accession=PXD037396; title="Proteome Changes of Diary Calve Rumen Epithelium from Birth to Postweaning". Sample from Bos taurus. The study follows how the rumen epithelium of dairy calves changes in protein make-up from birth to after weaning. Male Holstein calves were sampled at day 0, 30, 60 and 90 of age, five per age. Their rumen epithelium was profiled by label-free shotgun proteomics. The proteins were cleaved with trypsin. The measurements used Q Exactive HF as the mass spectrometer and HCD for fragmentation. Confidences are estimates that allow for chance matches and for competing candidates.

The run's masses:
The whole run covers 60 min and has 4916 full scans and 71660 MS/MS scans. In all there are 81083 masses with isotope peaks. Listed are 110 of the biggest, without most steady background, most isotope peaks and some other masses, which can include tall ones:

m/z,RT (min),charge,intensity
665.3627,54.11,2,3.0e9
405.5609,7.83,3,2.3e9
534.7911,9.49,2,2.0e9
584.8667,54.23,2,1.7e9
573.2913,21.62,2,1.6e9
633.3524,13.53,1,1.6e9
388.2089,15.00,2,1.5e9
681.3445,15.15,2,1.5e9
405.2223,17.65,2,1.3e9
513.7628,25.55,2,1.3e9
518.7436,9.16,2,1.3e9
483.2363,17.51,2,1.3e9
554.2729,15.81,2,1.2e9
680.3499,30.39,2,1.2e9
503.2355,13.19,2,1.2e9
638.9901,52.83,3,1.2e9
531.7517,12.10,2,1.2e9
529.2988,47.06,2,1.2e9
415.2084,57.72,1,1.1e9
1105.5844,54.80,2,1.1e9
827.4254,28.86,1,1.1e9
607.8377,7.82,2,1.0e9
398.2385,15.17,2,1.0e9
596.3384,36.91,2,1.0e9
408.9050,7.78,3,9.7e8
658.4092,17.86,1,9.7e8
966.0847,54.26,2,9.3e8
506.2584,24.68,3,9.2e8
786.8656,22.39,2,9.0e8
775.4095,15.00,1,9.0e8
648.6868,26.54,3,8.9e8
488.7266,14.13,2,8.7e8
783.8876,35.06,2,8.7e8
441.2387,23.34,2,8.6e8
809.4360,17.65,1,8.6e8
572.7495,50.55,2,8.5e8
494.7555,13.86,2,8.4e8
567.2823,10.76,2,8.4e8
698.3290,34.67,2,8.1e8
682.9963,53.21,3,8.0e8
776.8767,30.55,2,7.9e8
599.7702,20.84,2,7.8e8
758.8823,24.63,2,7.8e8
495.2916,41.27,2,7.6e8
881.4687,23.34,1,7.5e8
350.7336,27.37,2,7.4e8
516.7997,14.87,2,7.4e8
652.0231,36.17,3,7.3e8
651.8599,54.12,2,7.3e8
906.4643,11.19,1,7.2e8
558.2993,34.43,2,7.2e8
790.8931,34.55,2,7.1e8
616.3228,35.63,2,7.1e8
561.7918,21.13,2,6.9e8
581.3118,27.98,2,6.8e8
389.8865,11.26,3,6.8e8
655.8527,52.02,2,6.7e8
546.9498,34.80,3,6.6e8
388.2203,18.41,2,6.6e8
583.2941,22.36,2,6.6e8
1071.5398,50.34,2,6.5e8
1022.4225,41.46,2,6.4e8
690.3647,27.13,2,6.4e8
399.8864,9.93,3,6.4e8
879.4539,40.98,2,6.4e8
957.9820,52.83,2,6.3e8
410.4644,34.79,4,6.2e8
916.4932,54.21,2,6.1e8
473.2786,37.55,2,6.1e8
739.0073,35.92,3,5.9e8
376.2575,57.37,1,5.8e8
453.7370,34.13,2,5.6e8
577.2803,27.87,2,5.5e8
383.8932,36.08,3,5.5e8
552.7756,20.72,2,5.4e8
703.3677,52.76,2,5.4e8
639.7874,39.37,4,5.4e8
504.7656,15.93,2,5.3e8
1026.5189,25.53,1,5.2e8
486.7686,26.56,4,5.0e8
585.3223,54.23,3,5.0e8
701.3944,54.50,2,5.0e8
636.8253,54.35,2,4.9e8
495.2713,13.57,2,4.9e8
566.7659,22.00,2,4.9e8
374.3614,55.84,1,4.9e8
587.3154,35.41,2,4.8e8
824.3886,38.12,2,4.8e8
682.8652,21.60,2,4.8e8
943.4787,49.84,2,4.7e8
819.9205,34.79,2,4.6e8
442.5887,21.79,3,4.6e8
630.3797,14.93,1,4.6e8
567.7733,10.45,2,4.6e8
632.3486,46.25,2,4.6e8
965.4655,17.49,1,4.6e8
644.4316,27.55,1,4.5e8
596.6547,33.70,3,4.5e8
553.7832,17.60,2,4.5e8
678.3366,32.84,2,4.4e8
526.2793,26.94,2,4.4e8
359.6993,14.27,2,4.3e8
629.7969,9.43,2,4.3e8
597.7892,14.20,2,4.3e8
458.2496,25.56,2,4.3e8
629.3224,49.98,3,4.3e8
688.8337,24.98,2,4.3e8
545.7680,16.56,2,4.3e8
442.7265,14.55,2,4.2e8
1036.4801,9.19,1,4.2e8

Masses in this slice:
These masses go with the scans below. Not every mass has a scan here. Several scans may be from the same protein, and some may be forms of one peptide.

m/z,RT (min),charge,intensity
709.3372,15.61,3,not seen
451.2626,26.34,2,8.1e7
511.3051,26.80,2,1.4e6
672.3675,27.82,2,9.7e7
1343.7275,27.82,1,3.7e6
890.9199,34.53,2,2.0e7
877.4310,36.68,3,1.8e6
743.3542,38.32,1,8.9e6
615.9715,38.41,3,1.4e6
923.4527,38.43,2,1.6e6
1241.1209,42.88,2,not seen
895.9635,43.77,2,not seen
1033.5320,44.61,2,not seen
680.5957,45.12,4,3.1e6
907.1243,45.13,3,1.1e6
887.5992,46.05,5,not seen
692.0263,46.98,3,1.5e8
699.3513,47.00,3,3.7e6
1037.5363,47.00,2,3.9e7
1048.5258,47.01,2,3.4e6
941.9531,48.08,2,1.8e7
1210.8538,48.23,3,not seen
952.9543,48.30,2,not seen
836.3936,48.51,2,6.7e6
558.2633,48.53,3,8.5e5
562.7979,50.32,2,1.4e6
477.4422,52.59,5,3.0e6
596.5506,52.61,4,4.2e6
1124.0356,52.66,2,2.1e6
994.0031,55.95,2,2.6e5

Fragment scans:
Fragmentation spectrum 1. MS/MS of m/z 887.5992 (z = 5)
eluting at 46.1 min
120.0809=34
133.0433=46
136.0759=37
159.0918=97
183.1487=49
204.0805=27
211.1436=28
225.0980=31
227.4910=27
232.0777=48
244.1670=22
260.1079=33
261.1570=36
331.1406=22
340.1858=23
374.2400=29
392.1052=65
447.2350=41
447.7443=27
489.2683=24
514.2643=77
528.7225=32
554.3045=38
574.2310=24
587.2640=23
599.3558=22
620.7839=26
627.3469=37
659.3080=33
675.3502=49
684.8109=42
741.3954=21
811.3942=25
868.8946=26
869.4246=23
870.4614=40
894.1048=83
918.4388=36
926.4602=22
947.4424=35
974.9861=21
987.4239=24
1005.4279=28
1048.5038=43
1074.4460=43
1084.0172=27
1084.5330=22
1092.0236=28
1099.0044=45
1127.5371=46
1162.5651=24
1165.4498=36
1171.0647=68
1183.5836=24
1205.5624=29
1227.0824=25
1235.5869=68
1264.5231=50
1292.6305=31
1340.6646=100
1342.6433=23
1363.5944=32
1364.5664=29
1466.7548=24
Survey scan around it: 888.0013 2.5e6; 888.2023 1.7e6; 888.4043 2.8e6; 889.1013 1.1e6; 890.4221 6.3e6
Top hit: AYHPQC[Carbamidomethyl]FTC[Carbamidomethyl]VVC[Carbamidomethyl]AC[Carbamidomethyl]PLEGTSFIVDQANRPHC[Carbamidomethyl]VPDYHK (probable, 90%)
From: Zyxin (ZYX, F6PUM3)
Ions assigned:
447.2350: y3
659.3080: y5
811.3942: y13^2
868.8946: y14^2
918.4388: y15^2
974.9861: y16^2
1048.5038: y17^2
1092.0236: y18^2
1171.0647: y20^2
1235.5869: y21^2
1340.6646: y23^2
894.1048: y23^3
947.4424: y24^3
1005.4279: b8
1165.4498: b9
1264.5231: b10
1363.5944: b11
1162.5651: y20-17^2
1227.0824: y21-17^2
987.4239: b8-18
574.2310: b9-18^2
340.1858: int PLE
392.1052: int C[Carbamidomethyl]AC[Carbamidomethyl]
120.0809: imm(F)
133.0433: imm(C(cam))
136.0759: imm(Y)

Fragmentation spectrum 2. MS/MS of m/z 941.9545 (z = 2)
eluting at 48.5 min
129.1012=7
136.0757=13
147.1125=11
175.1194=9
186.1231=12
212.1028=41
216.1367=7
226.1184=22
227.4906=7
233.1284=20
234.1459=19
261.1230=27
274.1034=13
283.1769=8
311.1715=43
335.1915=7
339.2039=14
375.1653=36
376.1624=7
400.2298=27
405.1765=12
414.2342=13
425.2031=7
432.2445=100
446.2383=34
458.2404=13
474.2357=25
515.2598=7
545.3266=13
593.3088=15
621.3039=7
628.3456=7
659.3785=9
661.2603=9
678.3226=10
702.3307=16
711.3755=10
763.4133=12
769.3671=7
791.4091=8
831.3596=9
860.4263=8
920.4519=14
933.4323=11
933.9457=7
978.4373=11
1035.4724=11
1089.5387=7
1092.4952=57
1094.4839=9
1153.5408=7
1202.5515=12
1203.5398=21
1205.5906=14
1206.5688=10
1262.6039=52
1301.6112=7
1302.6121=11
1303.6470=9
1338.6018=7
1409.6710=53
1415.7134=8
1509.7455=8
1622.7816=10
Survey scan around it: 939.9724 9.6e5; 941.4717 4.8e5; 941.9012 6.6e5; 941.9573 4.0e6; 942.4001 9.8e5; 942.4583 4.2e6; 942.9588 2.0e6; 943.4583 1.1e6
Top hit: YPNVFGIGDC[Carbamidomethyl]TNLPTSK (secure, 99%)
From: Sulfide:quinone oxidoreductase, mitochondrial (SQOR, F1MKF8)
Ions assigned:
147.1125: y1
234.1459: y2
335.1915: y3
432.2445: y4
545.3266: y5
659.3785: y6
920.4519: y8
1035.4724: y9
1092.4952: y10
1205.5906: y11
1262.6039: y12
1409.6710: y13
1622.7816: y15
860.4263: y16^2
261.1230: b2
375.1653: b3
474.2357: b4
621.3039: b5
678.3226: b6
791.4091: b7
129.1012: y1-18
216.1367: y2-18
414.2342: y4-18
233.1284: a2
446.2383: a4
593.3088: a5
763.4133: a7
933.4323: prec-17^2
212.1028: int PN
311.1715: int PNV
458.2404: int PNVF
515.2598: int PNVFG
628.3456: int PNVFGI
136.0757: imm(Y)

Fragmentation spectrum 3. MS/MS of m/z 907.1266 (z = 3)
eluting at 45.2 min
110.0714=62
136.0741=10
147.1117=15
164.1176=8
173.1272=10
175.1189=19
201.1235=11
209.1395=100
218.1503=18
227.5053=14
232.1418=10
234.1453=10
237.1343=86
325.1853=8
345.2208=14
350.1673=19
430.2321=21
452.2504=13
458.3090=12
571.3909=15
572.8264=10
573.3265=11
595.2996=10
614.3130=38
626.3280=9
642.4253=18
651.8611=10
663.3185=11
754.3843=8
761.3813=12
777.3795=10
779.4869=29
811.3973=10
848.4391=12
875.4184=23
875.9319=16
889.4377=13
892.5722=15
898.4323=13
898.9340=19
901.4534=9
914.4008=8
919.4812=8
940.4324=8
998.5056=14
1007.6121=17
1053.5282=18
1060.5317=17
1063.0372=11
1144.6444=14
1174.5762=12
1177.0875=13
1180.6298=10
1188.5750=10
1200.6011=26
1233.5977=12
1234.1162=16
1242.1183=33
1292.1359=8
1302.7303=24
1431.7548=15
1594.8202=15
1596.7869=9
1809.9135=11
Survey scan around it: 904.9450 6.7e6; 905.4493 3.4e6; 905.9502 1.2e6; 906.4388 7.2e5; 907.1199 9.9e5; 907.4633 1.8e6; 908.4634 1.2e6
Top hit: HVMNLESVNTYEGTHDIHALILGR (secure, 99%)
From: Glutaryl-CoA dehydrogenase, mitochondrial (GCDH, Q2KHZ9)
Ions assigned:
175.1189: y1
232.1418: y2
345.2208: y3
458.3090: y4
571.3909: y5
642.4253: y6
779.4869: y7
892.5722: y8
1007.6121: y9
1144.6444: y10
572.8264: y10^2
1302.7303: y12
651.8611: y12^2
1431.7548: y13
1594.8202: y14
848.4391: y15^2
1809.9135: y16
998.5056: y18^2
1063.0372: y19^2
1242.1183: y22^2
237.1343: b2
595.2996: b5
914.4008: b16^2
1233.5977: y22-17^2
350.1673: b3-18
209.1395: a2
901.4534: prec-17^3
110.0714: imm(H)
136.0741: imm(Y)
573.3265: y10^2 M+1

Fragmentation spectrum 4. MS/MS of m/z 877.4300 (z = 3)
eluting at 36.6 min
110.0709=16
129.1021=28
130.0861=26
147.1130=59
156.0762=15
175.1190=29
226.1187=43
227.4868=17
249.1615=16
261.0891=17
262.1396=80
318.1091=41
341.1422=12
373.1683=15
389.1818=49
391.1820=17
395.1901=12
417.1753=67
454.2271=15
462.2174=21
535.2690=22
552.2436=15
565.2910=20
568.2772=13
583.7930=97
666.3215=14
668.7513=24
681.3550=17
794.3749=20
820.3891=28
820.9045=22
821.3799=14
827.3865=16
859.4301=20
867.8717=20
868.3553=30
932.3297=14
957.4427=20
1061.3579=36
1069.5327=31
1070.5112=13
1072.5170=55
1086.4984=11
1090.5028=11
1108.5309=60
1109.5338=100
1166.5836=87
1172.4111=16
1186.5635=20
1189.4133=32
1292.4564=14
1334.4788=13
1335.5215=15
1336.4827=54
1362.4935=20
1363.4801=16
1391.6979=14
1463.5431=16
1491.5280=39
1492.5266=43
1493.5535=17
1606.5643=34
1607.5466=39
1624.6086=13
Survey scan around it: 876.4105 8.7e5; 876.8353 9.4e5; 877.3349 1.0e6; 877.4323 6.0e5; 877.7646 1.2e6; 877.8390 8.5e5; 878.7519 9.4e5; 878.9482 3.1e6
Top hit: LGPPEAPSSTGTGSPQPPSFTYAQQK (uncertain, 60%)
From: Zyxin (ZYX, F6PUM3), if the peptide is right
Ions assigned:
147.1130: y1
1069.5327: y9
535.2690: y9^2
1166.5836: y10
583.7930: y10^2
1391.6979: y12
565.2910: b6
129.1021: y1-18
130.0861: y1-17

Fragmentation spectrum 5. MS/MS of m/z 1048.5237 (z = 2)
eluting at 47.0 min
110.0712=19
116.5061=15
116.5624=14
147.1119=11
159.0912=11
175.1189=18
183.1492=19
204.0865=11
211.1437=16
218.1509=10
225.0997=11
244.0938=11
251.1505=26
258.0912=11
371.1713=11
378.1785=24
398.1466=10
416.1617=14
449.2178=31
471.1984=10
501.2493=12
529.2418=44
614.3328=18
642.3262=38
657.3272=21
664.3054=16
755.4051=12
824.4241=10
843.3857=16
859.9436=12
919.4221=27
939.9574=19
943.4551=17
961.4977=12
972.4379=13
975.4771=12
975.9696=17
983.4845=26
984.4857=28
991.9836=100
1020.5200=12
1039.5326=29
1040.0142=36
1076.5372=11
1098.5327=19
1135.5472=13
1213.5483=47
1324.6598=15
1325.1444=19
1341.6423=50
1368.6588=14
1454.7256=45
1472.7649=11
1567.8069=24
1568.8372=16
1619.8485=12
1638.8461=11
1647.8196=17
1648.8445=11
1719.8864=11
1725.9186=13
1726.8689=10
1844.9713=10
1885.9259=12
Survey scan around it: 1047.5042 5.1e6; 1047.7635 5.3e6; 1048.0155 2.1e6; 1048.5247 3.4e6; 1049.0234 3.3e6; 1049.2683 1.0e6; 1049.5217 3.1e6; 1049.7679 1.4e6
Top hit: IPC[Carbamidomethyl]SALLKDDITQAVAC[Carbamidomethyl]AK with a sodium ion in place of a proton (+21.982 Da); the site is not settled (probable, 90%)
From: Lysozyme C, milk isozyme (Q6B411)
Ions assigned:
147.1119: y1
218.1509: y2
378.1785: y3
449.2178: y4
961.4977: y9
1098.5327: y10
1213.5483: y11
1341.6423: y12
1454.7256: y13
1567.8069: y14
1638.8461: y15
1885.9259: y17
943.4551: y17^2
991.9836: y18^2
211.1437: b2
371.1713: b3
529.2418: b5
642.3262: b6
755.4051: b7
1135.5472: b10
1647.8196: b15
824.4241: b15^2
859.9436: b16^2
939.9574: b17^2
975.4771: b18^2
983.4845: y18-17^2
183.1492: a2
501.2493: a5
614.3328: a6
1619.8485: a15
1039.5326: prec-18^2
1040.0142: prec-17^2
258.0912: int PC[Carbamidomethyl]
416.1617: int PC[Carbamidomethyl]SA

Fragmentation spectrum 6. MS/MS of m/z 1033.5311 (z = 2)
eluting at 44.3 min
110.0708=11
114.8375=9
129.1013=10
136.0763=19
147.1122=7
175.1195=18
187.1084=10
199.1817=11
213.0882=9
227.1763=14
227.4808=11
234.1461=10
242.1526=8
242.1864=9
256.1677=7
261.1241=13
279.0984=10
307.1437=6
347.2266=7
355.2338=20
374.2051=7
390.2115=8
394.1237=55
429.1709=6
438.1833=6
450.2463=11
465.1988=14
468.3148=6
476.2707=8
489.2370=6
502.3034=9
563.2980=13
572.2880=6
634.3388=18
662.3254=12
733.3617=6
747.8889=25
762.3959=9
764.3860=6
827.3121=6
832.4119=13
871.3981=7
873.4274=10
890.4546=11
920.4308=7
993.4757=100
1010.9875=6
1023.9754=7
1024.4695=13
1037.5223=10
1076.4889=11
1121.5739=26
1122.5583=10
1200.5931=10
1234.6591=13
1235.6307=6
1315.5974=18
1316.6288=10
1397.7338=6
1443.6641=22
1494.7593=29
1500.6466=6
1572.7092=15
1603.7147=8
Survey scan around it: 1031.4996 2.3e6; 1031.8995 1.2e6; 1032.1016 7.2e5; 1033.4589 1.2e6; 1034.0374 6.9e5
Top hit: LLETDPYLKPYAPDFQR (secure, 99%)
From: 1,4-alpha-glucan-branching enzyme (GBE1, A0A3Q1MPG8)
Ions assigned:
175.1195: y1
450.2463: y3
662.3254: y5
733.3617: y6
993.4757: y8
1121.5739: y9
1234.6591: y10
1397.7338: y11
1494.7593: y12
747.8889: y12^2
227.1763: b2
572.2880: b5
832.4119: b7
873.4274: b15-18^2
199.1817: a2
374.2051: int PYL
489.2370: int DPYL
502.3034: int PYLK
136.0763: imm(Y)

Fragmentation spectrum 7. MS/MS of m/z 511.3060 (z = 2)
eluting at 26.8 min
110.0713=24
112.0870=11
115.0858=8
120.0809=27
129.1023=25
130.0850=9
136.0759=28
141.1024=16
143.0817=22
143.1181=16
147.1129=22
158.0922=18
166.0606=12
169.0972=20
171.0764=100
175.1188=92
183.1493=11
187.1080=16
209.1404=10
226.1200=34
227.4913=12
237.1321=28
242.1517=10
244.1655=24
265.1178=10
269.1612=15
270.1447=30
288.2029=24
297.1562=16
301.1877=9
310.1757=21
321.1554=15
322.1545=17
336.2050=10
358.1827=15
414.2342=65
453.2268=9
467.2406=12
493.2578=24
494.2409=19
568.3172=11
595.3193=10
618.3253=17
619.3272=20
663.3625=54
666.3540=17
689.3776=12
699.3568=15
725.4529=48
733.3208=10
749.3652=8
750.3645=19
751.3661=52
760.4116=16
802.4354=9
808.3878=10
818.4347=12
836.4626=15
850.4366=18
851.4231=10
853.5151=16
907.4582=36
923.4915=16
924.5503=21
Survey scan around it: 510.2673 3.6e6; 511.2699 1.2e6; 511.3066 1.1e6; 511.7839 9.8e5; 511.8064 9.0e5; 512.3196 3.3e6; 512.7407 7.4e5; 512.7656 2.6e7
Top hit: PAGAPGPLTLK (favoured, 75%)
From: Zyxin (ZYX, F6PUM3), if the peptide is right
Ions assigned:
147.1129: y1
725.4529: y7
853.5151: y9
924.5503: y10
169.0972: b2
226.1200: b3
297.1562: b4
129.1023: y1-18
130.0850: y1-17
141.1024: a2
269.1612: a4

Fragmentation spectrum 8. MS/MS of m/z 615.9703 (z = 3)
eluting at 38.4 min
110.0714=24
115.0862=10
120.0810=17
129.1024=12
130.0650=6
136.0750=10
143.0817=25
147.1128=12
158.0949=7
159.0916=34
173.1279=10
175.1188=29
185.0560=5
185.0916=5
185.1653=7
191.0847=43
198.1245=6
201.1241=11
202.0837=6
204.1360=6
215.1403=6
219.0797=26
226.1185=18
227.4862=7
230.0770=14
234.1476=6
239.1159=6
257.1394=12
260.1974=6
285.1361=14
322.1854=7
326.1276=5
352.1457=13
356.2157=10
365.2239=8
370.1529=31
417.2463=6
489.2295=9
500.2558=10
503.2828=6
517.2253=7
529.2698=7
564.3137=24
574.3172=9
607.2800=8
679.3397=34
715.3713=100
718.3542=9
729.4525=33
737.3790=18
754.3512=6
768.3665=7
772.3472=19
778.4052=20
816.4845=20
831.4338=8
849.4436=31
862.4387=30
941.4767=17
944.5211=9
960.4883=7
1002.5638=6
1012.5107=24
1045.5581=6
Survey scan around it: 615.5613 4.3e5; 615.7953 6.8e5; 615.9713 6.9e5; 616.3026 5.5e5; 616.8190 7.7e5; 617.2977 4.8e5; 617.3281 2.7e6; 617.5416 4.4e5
Top hit: KYYSTEPQAVDFLER (secure, 99%)
From: Uncharacterized protein (LOC281376, F1MG91)
Ions assigned:
175.1188: y1
417.2463: y3
564.3137: y4
679.3397: y5
778.4052: y6
849.4436: y7
772.3472: b6
158.0949: y1-17
831.4338: y7-18
529.2698: y9-17^2
120.0810: imm(F)
136.0750: imm(Y)
Another precursor seems to contribute: SMAGFYANLEK (2+, m/z 615.79): y1 147.1128, b2 219.0797, y4 503.2828, y5 574.3172, y6 737.3790, y8 941.4767, y9 1012.5107

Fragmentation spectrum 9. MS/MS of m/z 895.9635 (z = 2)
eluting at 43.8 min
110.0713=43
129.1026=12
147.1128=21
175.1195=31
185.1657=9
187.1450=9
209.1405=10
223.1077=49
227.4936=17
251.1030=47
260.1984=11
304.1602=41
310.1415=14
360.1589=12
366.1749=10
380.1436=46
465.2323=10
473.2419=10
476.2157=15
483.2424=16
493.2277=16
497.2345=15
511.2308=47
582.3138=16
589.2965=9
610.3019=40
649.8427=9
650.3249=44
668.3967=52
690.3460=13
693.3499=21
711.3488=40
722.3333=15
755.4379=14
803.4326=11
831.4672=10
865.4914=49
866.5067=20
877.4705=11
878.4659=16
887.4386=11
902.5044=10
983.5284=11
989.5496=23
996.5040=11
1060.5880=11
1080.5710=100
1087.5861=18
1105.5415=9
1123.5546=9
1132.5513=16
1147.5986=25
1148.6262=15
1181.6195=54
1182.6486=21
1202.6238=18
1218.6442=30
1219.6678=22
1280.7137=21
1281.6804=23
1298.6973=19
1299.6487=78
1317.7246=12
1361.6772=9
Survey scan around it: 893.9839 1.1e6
Top hit: EMLHVTPPMSPPDVLK (secure, 99%)
From: Sulfide:quinone oxidoreductase, mitochondrial (SQOR, F1MKF8)
Ions assigned:
147.1128: y1
260.1984: y2
668.3967: y6
755.4379: y7
983.5284: y9
1080.5710: y10
1181.6195: y11
1280.7137: y12
511.2308: b4
610.3019: b5
711.3488: b6
129.1026: y1-18
582.3138: y11-18^2
493.2277: b4-18
693.3499: b6-18
650.3249: b12-18^2
887.4386: prec-17^2
310.1415: int PPD
110.0713: imm(H)

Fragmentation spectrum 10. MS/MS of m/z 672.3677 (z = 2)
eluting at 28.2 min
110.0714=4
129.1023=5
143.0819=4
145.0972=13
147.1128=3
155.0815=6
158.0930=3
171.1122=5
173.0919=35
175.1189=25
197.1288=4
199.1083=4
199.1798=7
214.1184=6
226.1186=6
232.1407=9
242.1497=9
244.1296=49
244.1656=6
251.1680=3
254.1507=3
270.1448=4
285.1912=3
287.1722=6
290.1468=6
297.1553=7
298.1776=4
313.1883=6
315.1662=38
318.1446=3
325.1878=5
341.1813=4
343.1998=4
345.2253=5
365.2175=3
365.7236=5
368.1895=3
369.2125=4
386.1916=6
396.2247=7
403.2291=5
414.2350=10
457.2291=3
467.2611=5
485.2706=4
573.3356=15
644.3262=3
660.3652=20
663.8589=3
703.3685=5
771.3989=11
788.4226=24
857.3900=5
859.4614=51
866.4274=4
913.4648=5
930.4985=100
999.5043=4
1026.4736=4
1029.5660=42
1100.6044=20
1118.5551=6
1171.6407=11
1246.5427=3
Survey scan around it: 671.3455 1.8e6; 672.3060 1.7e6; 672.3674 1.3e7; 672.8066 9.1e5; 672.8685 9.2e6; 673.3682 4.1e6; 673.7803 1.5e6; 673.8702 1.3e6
Top hit: TAAAVAAQSGILDR (secure, 99%)
From: Sulfide:quinone oxidoreductase, mitochondrial (SQOR, F1MKF8)
Ions assigned:
175.1189: y1
290.1468: y2
403.2291: y3
573.3356: y5
660.3652: y6
788.4226: y7
859.4614: y8
930.4985: y9
1029.5660: y10
1100.6044: y11
1171.6407: y12
173.0919: b2
244.1296: b3
315.1662: b4
414.2350: b5
485.2706: b6
771.3989: b9
158.0930: y1-17
913.4648: y9-17
155.0815: b2-18
226.1186: b3-18
297.1553: b4-18
396.2247: b5-18
467.2611: b6-18
145.0972: a2
287.1722: a4
663.8589: prec-17^2
143.0819: int AA
171.1122: int AV
214.1184: int AAA
242.1497: int AAV
313.1883: int AAAV

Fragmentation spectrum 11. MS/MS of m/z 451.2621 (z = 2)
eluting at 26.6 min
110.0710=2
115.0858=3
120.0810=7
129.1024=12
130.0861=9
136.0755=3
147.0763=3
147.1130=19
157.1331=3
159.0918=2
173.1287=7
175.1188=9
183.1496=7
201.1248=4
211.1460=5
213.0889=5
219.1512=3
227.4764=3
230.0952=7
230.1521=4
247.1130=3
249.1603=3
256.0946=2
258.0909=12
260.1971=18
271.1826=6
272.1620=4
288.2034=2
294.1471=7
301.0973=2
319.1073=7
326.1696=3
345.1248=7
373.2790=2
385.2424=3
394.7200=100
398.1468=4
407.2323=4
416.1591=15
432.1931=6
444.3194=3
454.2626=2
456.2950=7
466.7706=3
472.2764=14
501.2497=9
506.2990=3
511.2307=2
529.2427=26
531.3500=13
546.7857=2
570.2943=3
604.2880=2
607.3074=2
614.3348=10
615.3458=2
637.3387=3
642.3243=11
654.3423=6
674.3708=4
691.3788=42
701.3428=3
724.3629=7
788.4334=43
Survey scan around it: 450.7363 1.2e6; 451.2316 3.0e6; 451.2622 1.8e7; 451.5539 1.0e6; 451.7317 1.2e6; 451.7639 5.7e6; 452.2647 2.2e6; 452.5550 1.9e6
Relative to scan 5, the neutral mass is about 1194.52 Da lighter. The peaks in common include that scan's b2, b5, b6 and y1. Shifted by that mass, divided by the ion's charge: scan 5's y13 to 260.1971 (y2 here), y14 to 373.2790 (y3 here), y15 to 444.3194 (y4 here), y18^2 to 394.7200 (y7^2 here).
Top hit: IPC[Carbamidomethyl]SALLK (secure, 99%)
From: Lysozyme C, milk isozyme (Q6B411)
Ions assigned:
147.1130: y1
260.1971: y2
373.2790: y3
444.3194: y4
531.3500: y5
691.3788: y6
788.4334: y7
394.7200: y7^2
211.1460: b2
529.2427: b5
642.3243: b6
129.1024: y1-18
130.0861: y1-17
511.2307: b5-18
183.1496: a2
501.2497: a5
614.3348: a6
230.0952: int PC[Carbamidomethyl]-28
258.0909: int PC[Carbamidomethyl]
272.1620: int SAL
301.0973: int C[Carbamidomethyl]SA-18
319.1073: int C[Carbamidomethyl]SA
345.1248: int PC[Carbamidomethyl]S
385.2424: int SALL
416.1591: int PC[Carbamidomethyl]SA
432.1931: int C[Carbamidomethyl]SAL

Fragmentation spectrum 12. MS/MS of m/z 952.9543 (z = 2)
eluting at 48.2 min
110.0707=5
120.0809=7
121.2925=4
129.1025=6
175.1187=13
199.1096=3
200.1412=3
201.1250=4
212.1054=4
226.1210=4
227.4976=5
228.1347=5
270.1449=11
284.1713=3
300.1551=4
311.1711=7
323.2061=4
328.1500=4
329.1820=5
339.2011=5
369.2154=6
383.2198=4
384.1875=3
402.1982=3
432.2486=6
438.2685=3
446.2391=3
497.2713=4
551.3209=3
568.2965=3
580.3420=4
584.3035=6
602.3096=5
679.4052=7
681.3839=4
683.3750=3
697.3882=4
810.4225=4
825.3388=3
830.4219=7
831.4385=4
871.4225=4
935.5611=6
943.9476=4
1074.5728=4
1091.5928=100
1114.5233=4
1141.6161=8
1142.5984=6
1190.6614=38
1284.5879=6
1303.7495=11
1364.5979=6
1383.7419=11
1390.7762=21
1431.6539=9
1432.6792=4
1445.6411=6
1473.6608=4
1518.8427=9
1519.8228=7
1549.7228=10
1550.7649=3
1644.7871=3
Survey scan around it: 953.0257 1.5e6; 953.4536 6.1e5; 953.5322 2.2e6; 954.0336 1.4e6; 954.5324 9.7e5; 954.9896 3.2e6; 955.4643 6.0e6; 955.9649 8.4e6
Top hit: YPNVFGIGDC[Carbamidomethyl]TNLPTSK with a sodium ion in place of a proton (+21.982 Da); the site is not settled (outside chance, 35%)
From: Sulfide:quinone oxidoreductase, mitochondrial (SQOR, F1MKF8), if the peptide is right
Ions assigned:
432.2486: y4
1284.5879: y12
1431.6539: y13
1644.7871: y15
871.4225: y16^2
1473.6608: b13
129.1025: y1-18
830.4219: b8-18
943.9476: prec-18^2
120.0809: imm(F)

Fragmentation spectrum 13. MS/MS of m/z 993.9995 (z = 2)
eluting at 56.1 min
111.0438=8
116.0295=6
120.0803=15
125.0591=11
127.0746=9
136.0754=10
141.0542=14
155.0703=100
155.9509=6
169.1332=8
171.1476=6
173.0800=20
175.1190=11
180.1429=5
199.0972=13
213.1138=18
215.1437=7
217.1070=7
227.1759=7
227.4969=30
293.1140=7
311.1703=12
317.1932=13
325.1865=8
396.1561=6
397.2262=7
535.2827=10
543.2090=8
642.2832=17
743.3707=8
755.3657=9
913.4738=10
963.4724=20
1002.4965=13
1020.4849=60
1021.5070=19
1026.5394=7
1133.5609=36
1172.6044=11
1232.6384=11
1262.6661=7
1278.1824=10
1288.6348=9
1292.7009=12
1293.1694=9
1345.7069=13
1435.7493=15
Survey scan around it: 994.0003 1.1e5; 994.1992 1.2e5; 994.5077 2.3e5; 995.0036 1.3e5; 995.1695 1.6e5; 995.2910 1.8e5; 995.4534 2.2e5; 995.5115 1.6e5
Top hit: SYYEVLVLGGGSGGISMAAR (probable, 90%)
From: Sulfide:quinone oxidoreductase, mitochondrial (SQOR, F1MKF8)
Ions assigned:
175.1190: y1
317.1932: y3
963.4724: y11
1020.4849: y12
1133.5609: y13
1232.6384: y14
1345.7069: y15
543.2090: b4
642.2832: b5
755.3657: b6
1002.4965: y12-18
396.1561: b3-18
136.0754: imm(Y)

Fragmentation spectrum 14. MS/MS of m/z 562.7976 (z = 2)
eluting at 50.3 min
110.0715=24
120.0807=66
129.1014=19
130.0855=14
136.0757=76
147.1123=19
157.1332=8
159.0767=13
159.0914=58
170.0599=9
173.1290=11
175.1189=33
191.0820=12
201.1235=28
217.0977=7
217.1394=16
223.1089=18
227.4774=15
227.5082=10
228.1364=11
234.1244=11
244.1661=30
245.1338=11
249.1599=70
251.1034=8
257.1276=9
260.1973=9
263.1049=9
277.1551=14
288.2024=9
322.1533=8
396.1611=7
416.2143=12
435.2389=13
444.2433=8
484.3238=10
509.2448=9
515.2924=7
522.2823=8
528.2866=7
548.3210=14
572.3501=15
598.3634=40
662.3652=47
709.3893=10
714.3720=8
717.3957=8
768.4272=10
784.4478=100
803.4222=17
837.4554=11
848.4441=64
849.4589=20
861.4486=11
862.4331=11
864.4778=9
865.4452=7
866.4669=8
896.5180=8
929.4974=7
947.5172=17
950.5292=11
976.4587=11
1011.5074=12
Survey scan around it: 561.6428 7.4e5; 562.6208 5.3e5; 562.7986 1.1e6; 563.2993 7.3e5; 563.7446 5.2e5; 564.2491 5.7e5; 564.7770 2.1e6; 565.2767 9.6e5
Top hit: LYWNLM[Oxidation]LR (secure, 99%)
From: Sulfide:quinone oxidoreductase, mitochondrial (SQOR, F1MKF8)
Ions assigned:
175.1189: y1
288.2024: y2
435.2389: y3
548.3210: y4
662.3652: y5
848.4441: y6
1011.5074: y7
277.1551: b2
484.3238: y4-64
598.3634: y5-64
784.4478: y6-64
416.2143: y6-17^2
249.1599: a2
136.0757: imm(Y)
159.0914: imm(W)

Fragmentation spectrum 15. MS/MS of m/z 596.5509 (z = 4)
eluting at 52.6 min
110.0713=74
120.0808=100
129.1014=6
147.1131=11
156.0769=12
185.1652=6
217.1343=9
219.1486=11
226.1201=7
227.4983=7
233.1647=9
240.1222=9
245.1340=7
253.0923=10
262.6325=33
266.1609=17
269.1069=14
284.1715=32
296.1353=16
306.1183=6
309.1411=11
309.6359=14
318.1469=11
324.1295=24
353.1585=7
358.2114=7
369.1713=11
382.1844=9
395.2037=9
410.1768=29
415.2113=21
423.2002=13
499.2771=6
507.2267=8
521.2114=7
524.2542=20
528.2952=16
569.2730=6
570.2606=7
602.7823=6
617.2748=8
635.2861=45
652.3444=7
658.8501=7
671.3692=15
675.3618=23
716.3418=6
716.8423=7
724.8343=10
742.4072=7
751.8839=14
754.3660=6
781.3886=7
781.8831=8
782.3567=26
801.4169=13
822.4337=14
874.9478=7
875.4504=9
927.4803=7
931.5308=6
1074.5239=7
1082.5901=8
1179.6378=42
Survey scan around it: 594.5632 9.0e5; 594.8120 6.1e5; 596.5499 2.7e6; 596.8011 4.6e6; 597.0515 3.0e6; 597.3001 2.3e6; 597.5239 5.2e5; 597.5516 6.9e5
Top hit: TGHGGPQFVADHPFLFFIMHK (secure, 99%)
From: Uncharacterized protein (LOC281376, F1MG91)
Ions assigned:
147.1131: y1
284.1715: y2
415.2113: y3
528.2952: y4
675.3618: y5
822.4337: y6
1082.5901: y8
1179.6378: y9
658.8501: y10^2
751.8839: y12^2
801.4169: y13^2
874.9478: y14^2
296.1353: b3
353.1585: b4
410.1768: b5
507.2267: b6
635.2861: b7
318.1469: b7^2
782.3567: b8
602.7823: b12^2
724.8343: b14^2
781.3886: b15^2
129.1014: y1-18
266.1609: y2-18
617.2748: b7-18
309.1411: b7-18^2
309.6359: b7-17^2
382.1844: a5
754.3660: a8
226.1201: int PQ
253.0923: int DH
269.1069: int MH
324.1295: int ADH
358.2114: int PFL
423.2002: int VADH
652.3444: int PFLFF
110.0713: imm(H)
120.0808: imm(F)
781.8831: b15^2 M+1
875.4504: y14^2 M+1

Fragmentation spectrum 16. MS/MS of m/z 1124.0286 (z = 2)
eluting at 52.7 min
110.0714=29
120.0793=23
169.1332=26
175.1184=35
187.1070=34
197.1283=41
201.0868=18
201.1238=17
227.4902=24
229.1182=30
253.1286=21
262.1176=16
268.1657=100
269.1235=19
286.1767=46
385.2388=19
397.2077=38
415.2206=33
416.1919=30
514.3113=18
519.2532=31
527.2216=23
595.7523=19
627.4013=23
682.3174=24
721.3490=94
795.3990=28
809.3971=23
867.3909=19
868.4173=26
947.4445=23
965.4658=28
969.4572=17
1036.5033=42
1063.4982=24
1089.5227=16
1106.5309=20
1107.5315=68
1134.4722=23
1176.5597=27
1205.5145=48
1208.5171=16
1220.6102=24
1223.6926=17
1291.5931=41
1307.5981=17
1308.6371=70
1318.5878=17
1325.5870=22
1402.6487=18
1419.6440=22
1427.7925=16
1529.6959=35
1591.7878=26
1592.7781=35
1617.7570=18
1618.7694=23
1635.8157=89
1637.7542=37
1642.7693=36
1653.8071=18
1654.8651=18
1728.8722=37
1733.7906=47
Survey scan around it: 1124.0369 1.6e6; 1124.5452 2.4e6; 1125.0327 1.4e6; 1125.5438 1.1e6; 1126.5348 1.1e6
Top hit: AEFNYNAEPLETFPFDQSK (favoured, 75%)
From: Sulfide:quinone oxidoreductase, mitochondrial (SQOR, F1MKF8), if the peptide is right
Ions assigned:
721.3490: y6
868.4173: y7
969.4572: y8
1308.6371: y11
201.0868: b2
120.0793: imm(F)

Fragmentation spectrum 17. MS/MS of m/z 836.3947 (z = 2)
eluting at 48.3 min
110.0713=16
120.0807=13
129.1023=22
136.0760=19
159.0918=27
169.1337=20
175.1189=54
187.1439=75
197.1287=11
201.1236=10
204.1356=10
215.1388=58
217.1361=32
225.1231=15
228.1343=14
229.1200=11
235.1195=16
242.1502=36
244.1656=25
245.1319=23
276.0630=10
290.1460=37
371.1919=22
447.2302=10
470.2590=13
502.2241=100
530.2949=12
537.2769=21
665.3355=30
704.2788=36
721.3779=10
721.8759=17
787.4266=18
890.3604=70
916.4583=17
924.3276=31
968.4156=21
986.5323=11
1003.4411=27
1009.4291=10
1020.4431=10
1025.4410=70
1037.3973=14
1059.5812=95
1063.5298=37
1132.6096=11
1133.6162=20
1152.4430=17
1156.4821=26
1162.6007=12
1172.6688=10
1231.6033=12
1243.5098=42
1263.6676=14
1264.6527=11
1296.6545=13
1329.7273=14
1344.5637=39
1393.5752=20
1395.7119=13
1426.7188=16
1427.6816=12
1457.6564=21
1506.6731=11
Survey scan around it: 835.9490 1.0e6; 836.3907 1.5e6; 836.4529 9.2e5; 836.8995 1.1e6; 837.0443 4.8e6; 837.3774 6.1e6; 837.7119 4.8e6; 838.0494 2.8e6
Top hit: TILTSMGMGDAFSQGR (secure, 99%)
From: Uncharacterized protein (LOC281376, F1MG91)
Ions assigned:
175.1189: y1
447.2302: y4
665.3355: y6
968.4156: y9
1025.4410: y10
1156.4821: y11
1243.5098: y12
1344.5637: y13
1457.6564: y14
215.1388: b2
197.1287: b2-18
187.1439: a2
120.0807: imm(F)
Another precursor seems to contribute: LQEVPHEGPMC[Carbamidomethyl]DLLWSDPDDR (3+, m/z 837.05): b2 242.1502, y2 290.1460, b3 371.1919, b4 470.2590, y4 502.2241, y6 704.2788, y7 890.3604, y8 1003.4411, b12 1393.5752, b13 1506.6731

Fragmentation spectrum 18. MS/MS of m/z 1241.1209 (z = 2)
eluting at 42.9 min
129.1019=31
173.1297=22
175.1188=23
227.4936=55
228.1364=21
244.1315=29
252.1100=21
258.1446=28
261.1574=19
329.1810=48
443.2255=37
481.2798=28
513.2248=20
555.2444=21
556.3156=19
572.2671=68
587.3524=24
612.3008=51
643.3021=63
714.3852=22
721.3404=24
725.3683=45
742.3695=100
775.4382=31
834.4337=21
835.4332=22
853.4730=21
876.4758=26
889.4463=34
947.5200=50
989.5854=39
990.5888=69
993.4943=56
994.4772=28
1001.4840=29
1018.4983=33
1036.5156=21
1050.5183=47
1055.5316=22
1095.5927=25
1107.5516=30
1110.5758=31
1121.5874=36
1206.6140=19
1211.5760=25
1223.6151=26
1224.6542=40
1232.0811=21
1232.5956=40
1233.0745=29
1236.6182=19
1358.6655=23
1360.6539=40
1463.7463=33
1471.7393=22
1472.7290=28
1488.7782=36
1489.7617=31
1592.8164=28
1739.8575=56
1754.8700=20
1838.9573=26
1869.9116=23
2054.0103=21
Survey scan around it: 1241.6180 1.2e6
Top hit: ADKQEAVFENLDKPGETQVISY (probable, 90%)
From: Sulfide:quinone oxidoreductase, mitochondrial (SQOR, F1MKF8)
Ions assigned:
993.4943: y9
1121.5874: y10
1236.6182: y11
1463.7463: y13
1739.8575: y15
1838.9573: y16
443.2255: b4
572.2671: b5
643.3021: b6
742.3695: b7
889.4463: b8
1018.4983: b9
1360.6539: b12
1050.5183: b19^2
555.2444: b5-17
1471.7393: b13-17
714.3852: a7
1232.5956: prec-17^2
329.1810: int TQV
612.3008: int PGETQV

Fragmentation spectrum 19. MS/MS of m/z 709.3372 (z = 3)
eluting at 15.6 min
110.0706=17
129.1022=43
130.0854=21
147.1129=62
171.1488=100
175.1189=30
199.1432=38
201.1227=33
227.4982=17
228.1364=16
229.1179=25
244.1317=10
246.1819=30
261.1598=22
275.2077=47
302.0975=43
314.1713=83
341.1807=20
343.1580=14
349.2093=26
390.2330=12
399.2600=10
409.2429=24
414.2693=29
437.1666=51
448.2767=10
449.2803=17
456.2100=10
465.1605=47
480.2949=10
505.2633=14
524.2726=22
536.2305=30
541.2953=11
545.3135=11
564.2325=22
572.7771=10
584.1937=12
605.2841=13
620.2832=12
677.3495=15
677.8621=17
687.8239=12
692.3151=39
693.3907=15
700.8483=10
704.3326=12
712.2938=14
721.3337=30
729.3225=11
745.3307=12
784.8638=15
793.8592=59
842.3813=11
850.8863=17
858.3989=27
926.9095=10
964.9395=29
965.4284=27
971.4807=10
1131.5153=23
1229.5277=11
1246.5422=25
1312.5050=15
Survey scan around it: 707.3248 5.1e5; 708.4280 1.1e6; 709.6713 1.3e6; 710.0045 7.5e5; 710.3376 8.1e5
Top hit: VVDLNPDKNC[Carbamidomethyl]IHTDDDKK (probable, 90%)
From: Sulfide:quinone oxidoreductase, mitochondrial (SQOR, F1MKF8)
Ions assigned:
147.1129: y1
275.2077: y2
390.2330: y3
505.2633: y4
620.2832: y5
721.3337: y6
858.3989: y7
971.4807: y8
1131.5153: y9
199.1432: b2
314.1713: b3
541.2953: b5
129.1022: y1-18
130.0854: y1-17
244.1317: y4-18^2
784.8638: y13-17^2
409.2429: b4-18
524.2726: b5-17
171.1488: a2
341.1807: int PDK
110.0706: imm(H)

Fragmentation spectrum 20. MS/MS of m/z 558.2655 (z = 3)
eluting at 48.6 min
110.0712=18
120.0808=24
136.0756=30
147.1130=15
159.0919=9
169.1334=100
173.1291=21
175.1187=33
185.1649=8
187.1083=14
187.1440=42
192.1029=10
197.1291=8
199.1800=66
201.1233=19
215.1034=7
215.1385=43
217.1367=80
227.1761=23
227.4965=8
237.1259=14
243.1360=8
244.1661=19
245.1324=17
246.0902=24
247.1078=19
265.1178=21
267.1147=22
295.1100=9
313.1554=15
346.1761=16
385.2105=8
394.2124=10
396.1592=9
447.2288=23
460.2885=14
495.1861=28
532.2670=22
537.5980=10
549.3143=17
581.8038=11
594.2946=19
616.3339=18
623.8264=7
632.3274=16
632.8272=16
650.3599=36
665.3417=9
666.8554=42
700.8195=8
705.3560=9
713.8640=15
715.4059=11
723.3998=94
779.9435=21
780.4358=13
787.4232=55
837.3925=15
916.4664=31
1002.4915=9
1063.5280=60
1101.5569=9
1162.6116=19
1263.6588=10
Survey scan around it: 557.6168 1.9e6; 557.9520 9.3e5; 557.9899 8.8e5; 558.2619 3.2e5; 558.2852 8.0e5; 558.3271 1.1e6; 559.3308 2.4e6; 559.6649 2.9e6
Top hit: TILTSMGMGDAFSQGR via the M+1 peak (probable, 90%)
From: Uncharacterized protein (LOC281376, F1MG91)
Ions assigned:
175.1187: y1
447.2288: y4
594.2946: y5
665.3417: y6
837.3925: y8
215.1385: b2
197.1291: b2-18
187.1440: a2
120.0808: imm(F)

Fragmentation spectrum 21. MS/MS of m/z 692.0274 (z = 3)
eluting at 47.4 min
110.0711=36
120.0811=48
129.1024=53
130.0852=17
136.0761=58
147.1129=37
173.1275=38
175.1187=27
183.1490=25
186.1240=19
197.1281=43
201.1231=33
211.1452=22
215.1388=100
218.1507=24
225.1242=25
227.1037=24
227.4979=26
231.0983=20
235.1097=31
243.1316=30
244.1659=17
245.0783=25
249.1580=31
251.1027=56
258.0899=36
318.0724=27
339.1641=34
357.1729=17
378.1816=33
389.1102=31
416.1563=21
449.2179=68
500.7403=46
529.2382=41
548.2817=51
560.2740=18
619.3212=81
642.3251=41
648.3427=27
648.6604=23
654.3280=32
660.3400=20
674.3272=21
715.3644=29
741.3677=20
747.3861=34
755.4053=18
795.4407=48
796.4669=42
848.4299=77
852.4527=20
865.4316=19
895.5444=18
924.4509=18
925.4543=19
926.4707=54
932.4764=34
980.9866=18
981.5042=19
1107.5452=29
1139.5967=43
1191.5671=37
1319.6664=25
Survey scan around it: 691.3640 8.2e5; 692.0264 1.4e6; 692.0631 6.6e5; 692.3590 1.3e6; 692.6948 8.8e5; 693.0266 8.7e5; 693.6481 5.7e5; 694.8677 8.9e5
Against scan 5, this peptide measures about 21.97 Da lighter. Recurring here: scan 5's b2, b5, b6, b7, y1, y2, y3 and y4. Moved by the same mass, divided by the ion's charge: that scan's y11 to 1191.5671, y12 to 1319.6664, y17^2 to 932.4764, y18^2 to 980.9866.
Top hit: IPC[Carbamidomethyl]SALLKDDITQAVAC[Carbamidomethyl]AK (secure, 99%)
From: Lysozyme C, milk isozyme (Q6B411)
Ions assigned:
147.1129: y1
218.1507: y2
378.1816: y3
449.2179: y4
548.2817: y5
619.3212: y6
747.3861: y7
848.4299: y8
1191.5671: y11
1319.6664: y12
660.3400: y12^2
852.4527: y16^2
932.4764: y17^2
980.9866: y18^2
654.3280: y18^3
211.1452: b2
529.2382: b5
642.3251: b6
755.4053: b7
129.1024: y1-18
130.0852: y1-17
201.1231: y2-17
981.5042: b9-17
183.1490: a2

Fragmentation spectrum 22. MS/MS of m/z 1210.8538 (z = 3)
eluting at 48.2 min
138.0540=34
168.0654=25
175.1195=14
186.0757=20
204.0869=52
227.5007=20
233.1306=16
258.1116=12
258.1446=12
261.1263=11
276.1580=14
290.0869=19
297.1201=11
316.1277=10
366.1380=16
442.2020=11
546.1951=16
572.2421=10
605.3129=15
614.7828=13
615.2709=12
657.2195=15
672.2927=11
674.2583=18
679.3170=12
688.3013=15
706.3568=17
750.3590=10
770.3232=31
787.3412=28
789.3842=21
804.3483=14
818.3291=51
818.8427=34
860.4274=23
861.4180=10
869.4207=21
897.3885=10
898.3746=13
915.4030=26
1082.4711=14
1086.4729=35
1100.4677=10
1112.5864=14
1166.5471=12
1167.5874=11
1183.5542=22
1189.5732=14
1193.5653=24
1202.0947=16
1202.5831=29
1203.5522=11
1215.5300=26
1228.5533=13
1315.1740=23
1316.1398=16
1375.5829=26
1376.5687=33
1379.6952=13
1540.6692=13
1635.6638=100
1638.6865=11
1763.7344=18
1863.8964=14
Top hit: QC[Carbamidomethyl]EQQLQGQQFYSLEGAPYC[Carbamidomethyl]EGC[Carbamidomethyl]YTDTLEK (secure, 99%)
From: Zyxin (ZYX, F6PUM3)
Ions assigned:
276.1580: y2
605.3129: y5
706.3568: y6
869.4207: y7
1086.4729: y9
1215.5300: y10
1635.6638: y13
818.3291: y13^2
1763.7344: y15
546.1951: b4
674.2583: b5
787.3412: b6
915.4030: b7
1100.4677: b9
1228.5533: b10
1375.5829: b11
258.1446: y2-18
657.2195: b5-17
770.3232: b6-17
897.3885: b7-18
898.3746: b7-17
1082.4711: b9-18
442.2020: int QGQQ

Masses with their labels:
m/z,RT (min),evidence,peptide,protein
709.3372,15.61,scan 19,VVDLNPDKNC[Carbamidomethyl]IHTDDDKK,SQOR
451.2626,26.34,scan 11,IPC[Carbamidomethyl]SALLK,"Lysozyme C, milk isozyme (Q6B411)"
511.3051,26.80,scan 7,PAGAPGPLTLK (uncertain),"ZYX, if the peptide is right"
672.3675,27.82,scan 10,TAAAVAAQSGILDR,SQOR
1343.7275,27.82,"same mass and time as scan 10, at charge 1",TAAAVAAQSGILDR,SQOR
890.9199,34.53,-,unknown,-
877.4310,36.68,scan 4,LGPPEAPSSTGTGSPQPPSFTYAQQK (uncertain),"ZYX, if the peptide is right"
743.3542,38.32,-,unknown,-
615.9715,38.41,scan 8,KYYSTEPQAVDFLER,Uncharacterized protein (F1MG91)
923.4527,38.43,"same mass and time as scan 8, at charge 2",KYYSTEPQAVDFLER,Uncharacterized protein (F1MG91)
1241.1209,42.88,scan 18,ADKQEAVFENLDKPGETQVISY,SQOR
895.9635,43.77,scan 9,EMLHVTPPMSPPDVLK,SQOR
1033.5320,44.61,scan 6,LLETDPYLKPYAPDFQR,GBE1
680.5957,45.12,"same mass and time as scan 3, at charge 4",HVMNLESVNTYEGTHDIHALILGR,GCDH
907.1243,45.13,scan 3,HVMNLESVNTYEGTHDIHALILGR,GCDH
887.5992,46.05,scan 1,AYHPQC[Carbamidomethyl]FTC[Carbamidomethyl]VVC[Carbamidomethyl]AC[Carbamidomethyl]PLEGTSFIVDQANRPHC[Carbamidomethyl]VPDYHK,ZYX
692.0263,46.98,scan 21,IPC[Carbamidomethyl]SALLKDDITQAVAC[Carbamidomethyl]AK,"Lysozyme C, milk isozyme (Q6B411)"
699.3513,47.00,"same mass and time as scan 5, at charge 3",IPC[Carbamidomethyl]SALLKDDITQAVAC[Carbamidomethyl]AK + a sodium ion in place of a proton (+21.982 Da) (site open),"Lysozyme C, milk isozyme (Q6B411)"
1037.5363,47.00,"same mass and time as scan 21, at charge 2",IPC[Carbamidomethyl]SALLKDDITQAVAC[Carbamidomethyl]AK,"Lysozyme C, milk isozyme (Q6B411)"
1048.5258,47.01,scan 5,"IPC[Carbamidomethyl]SALLKDDITQAVAC[Carbamidomethyl]AK and a sodium ion in place of a proton (+21.982 Da), position not fixed by the fragments","Lysozyme C, milk isozyme (Q6B411)"
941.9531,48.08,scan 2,YPNVFGIGDC[Carbamidomethyl]TNLPTSK,SQOR
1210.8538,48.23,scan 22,QC[Carbamidomethyl]EQQLQGQQFYSLEGAPYC[Carbamidomethyl]EGC[Carbamidomethyl]YTDTLEK,ZYX
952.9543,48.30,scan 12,YPNVFGIGDC[Carbamidomethyl]TNLPTSK + a sodium ion in place of a proton (+21.982 Da) (site open) (only a guess),"SQOR, if the peptide is right"
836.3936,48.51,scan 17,TILTSMGMGDAFSQGR,Uncharacterized protein (F1MG91)
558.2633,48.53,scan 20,TILTSMGMGDAFSQGR via the M+1 peak,Uncharacterized protein (F1MG91)
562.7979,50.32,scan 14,LYWNLM[Oxidation]LR,SQOR
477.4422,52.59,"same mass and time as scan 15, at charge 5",TGHGGPQFVADHPFLFFIMHK,Uncharacterized protein (F1MG91)
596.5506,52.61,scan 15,TGHGGPQFVADHPFLFFIMHK,Uncharacterized protein (F1MG91)
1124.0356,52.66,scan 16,AEFNYNAEPLETFPFDQSK (uncertain),"SQOR, if the peptide is right"
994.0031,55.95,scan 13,SYYEVLVLGGGSGGISMAAR,SQOR

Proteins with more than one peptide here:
- Scans 1 and 22: 2 peptides of Zyxin (ZYX, F6PUM3). These scans cover residues 456-485 and 504-540 of its 612 residues. Scans 4 and 7 may belong here too.
- Scans 2, 9, 10, 13, 14, 18 and 19: 7 peptides of Sulfide:quinone oxidoreductase, mitochondrial (SQOR, F1MKF8). These scans cover residues 42-61, 118-135, 268-305, 328-358 and 425-432 of its 450 residues. Scans 12 and 16 may belong here too.
- Scans 5, 11 and 21: 2 peptides of Lysozyme C, milk isozyme (Q6B411). These scans cover residues 97-115 of its 148 residues.
- Scans 8, 15, 17 and 20: 3 peptides of Uncharacterized protein (LOC281376, F1MG91). These scans cover residues 148-162, 323-338 and 382-402 of its 416 residues.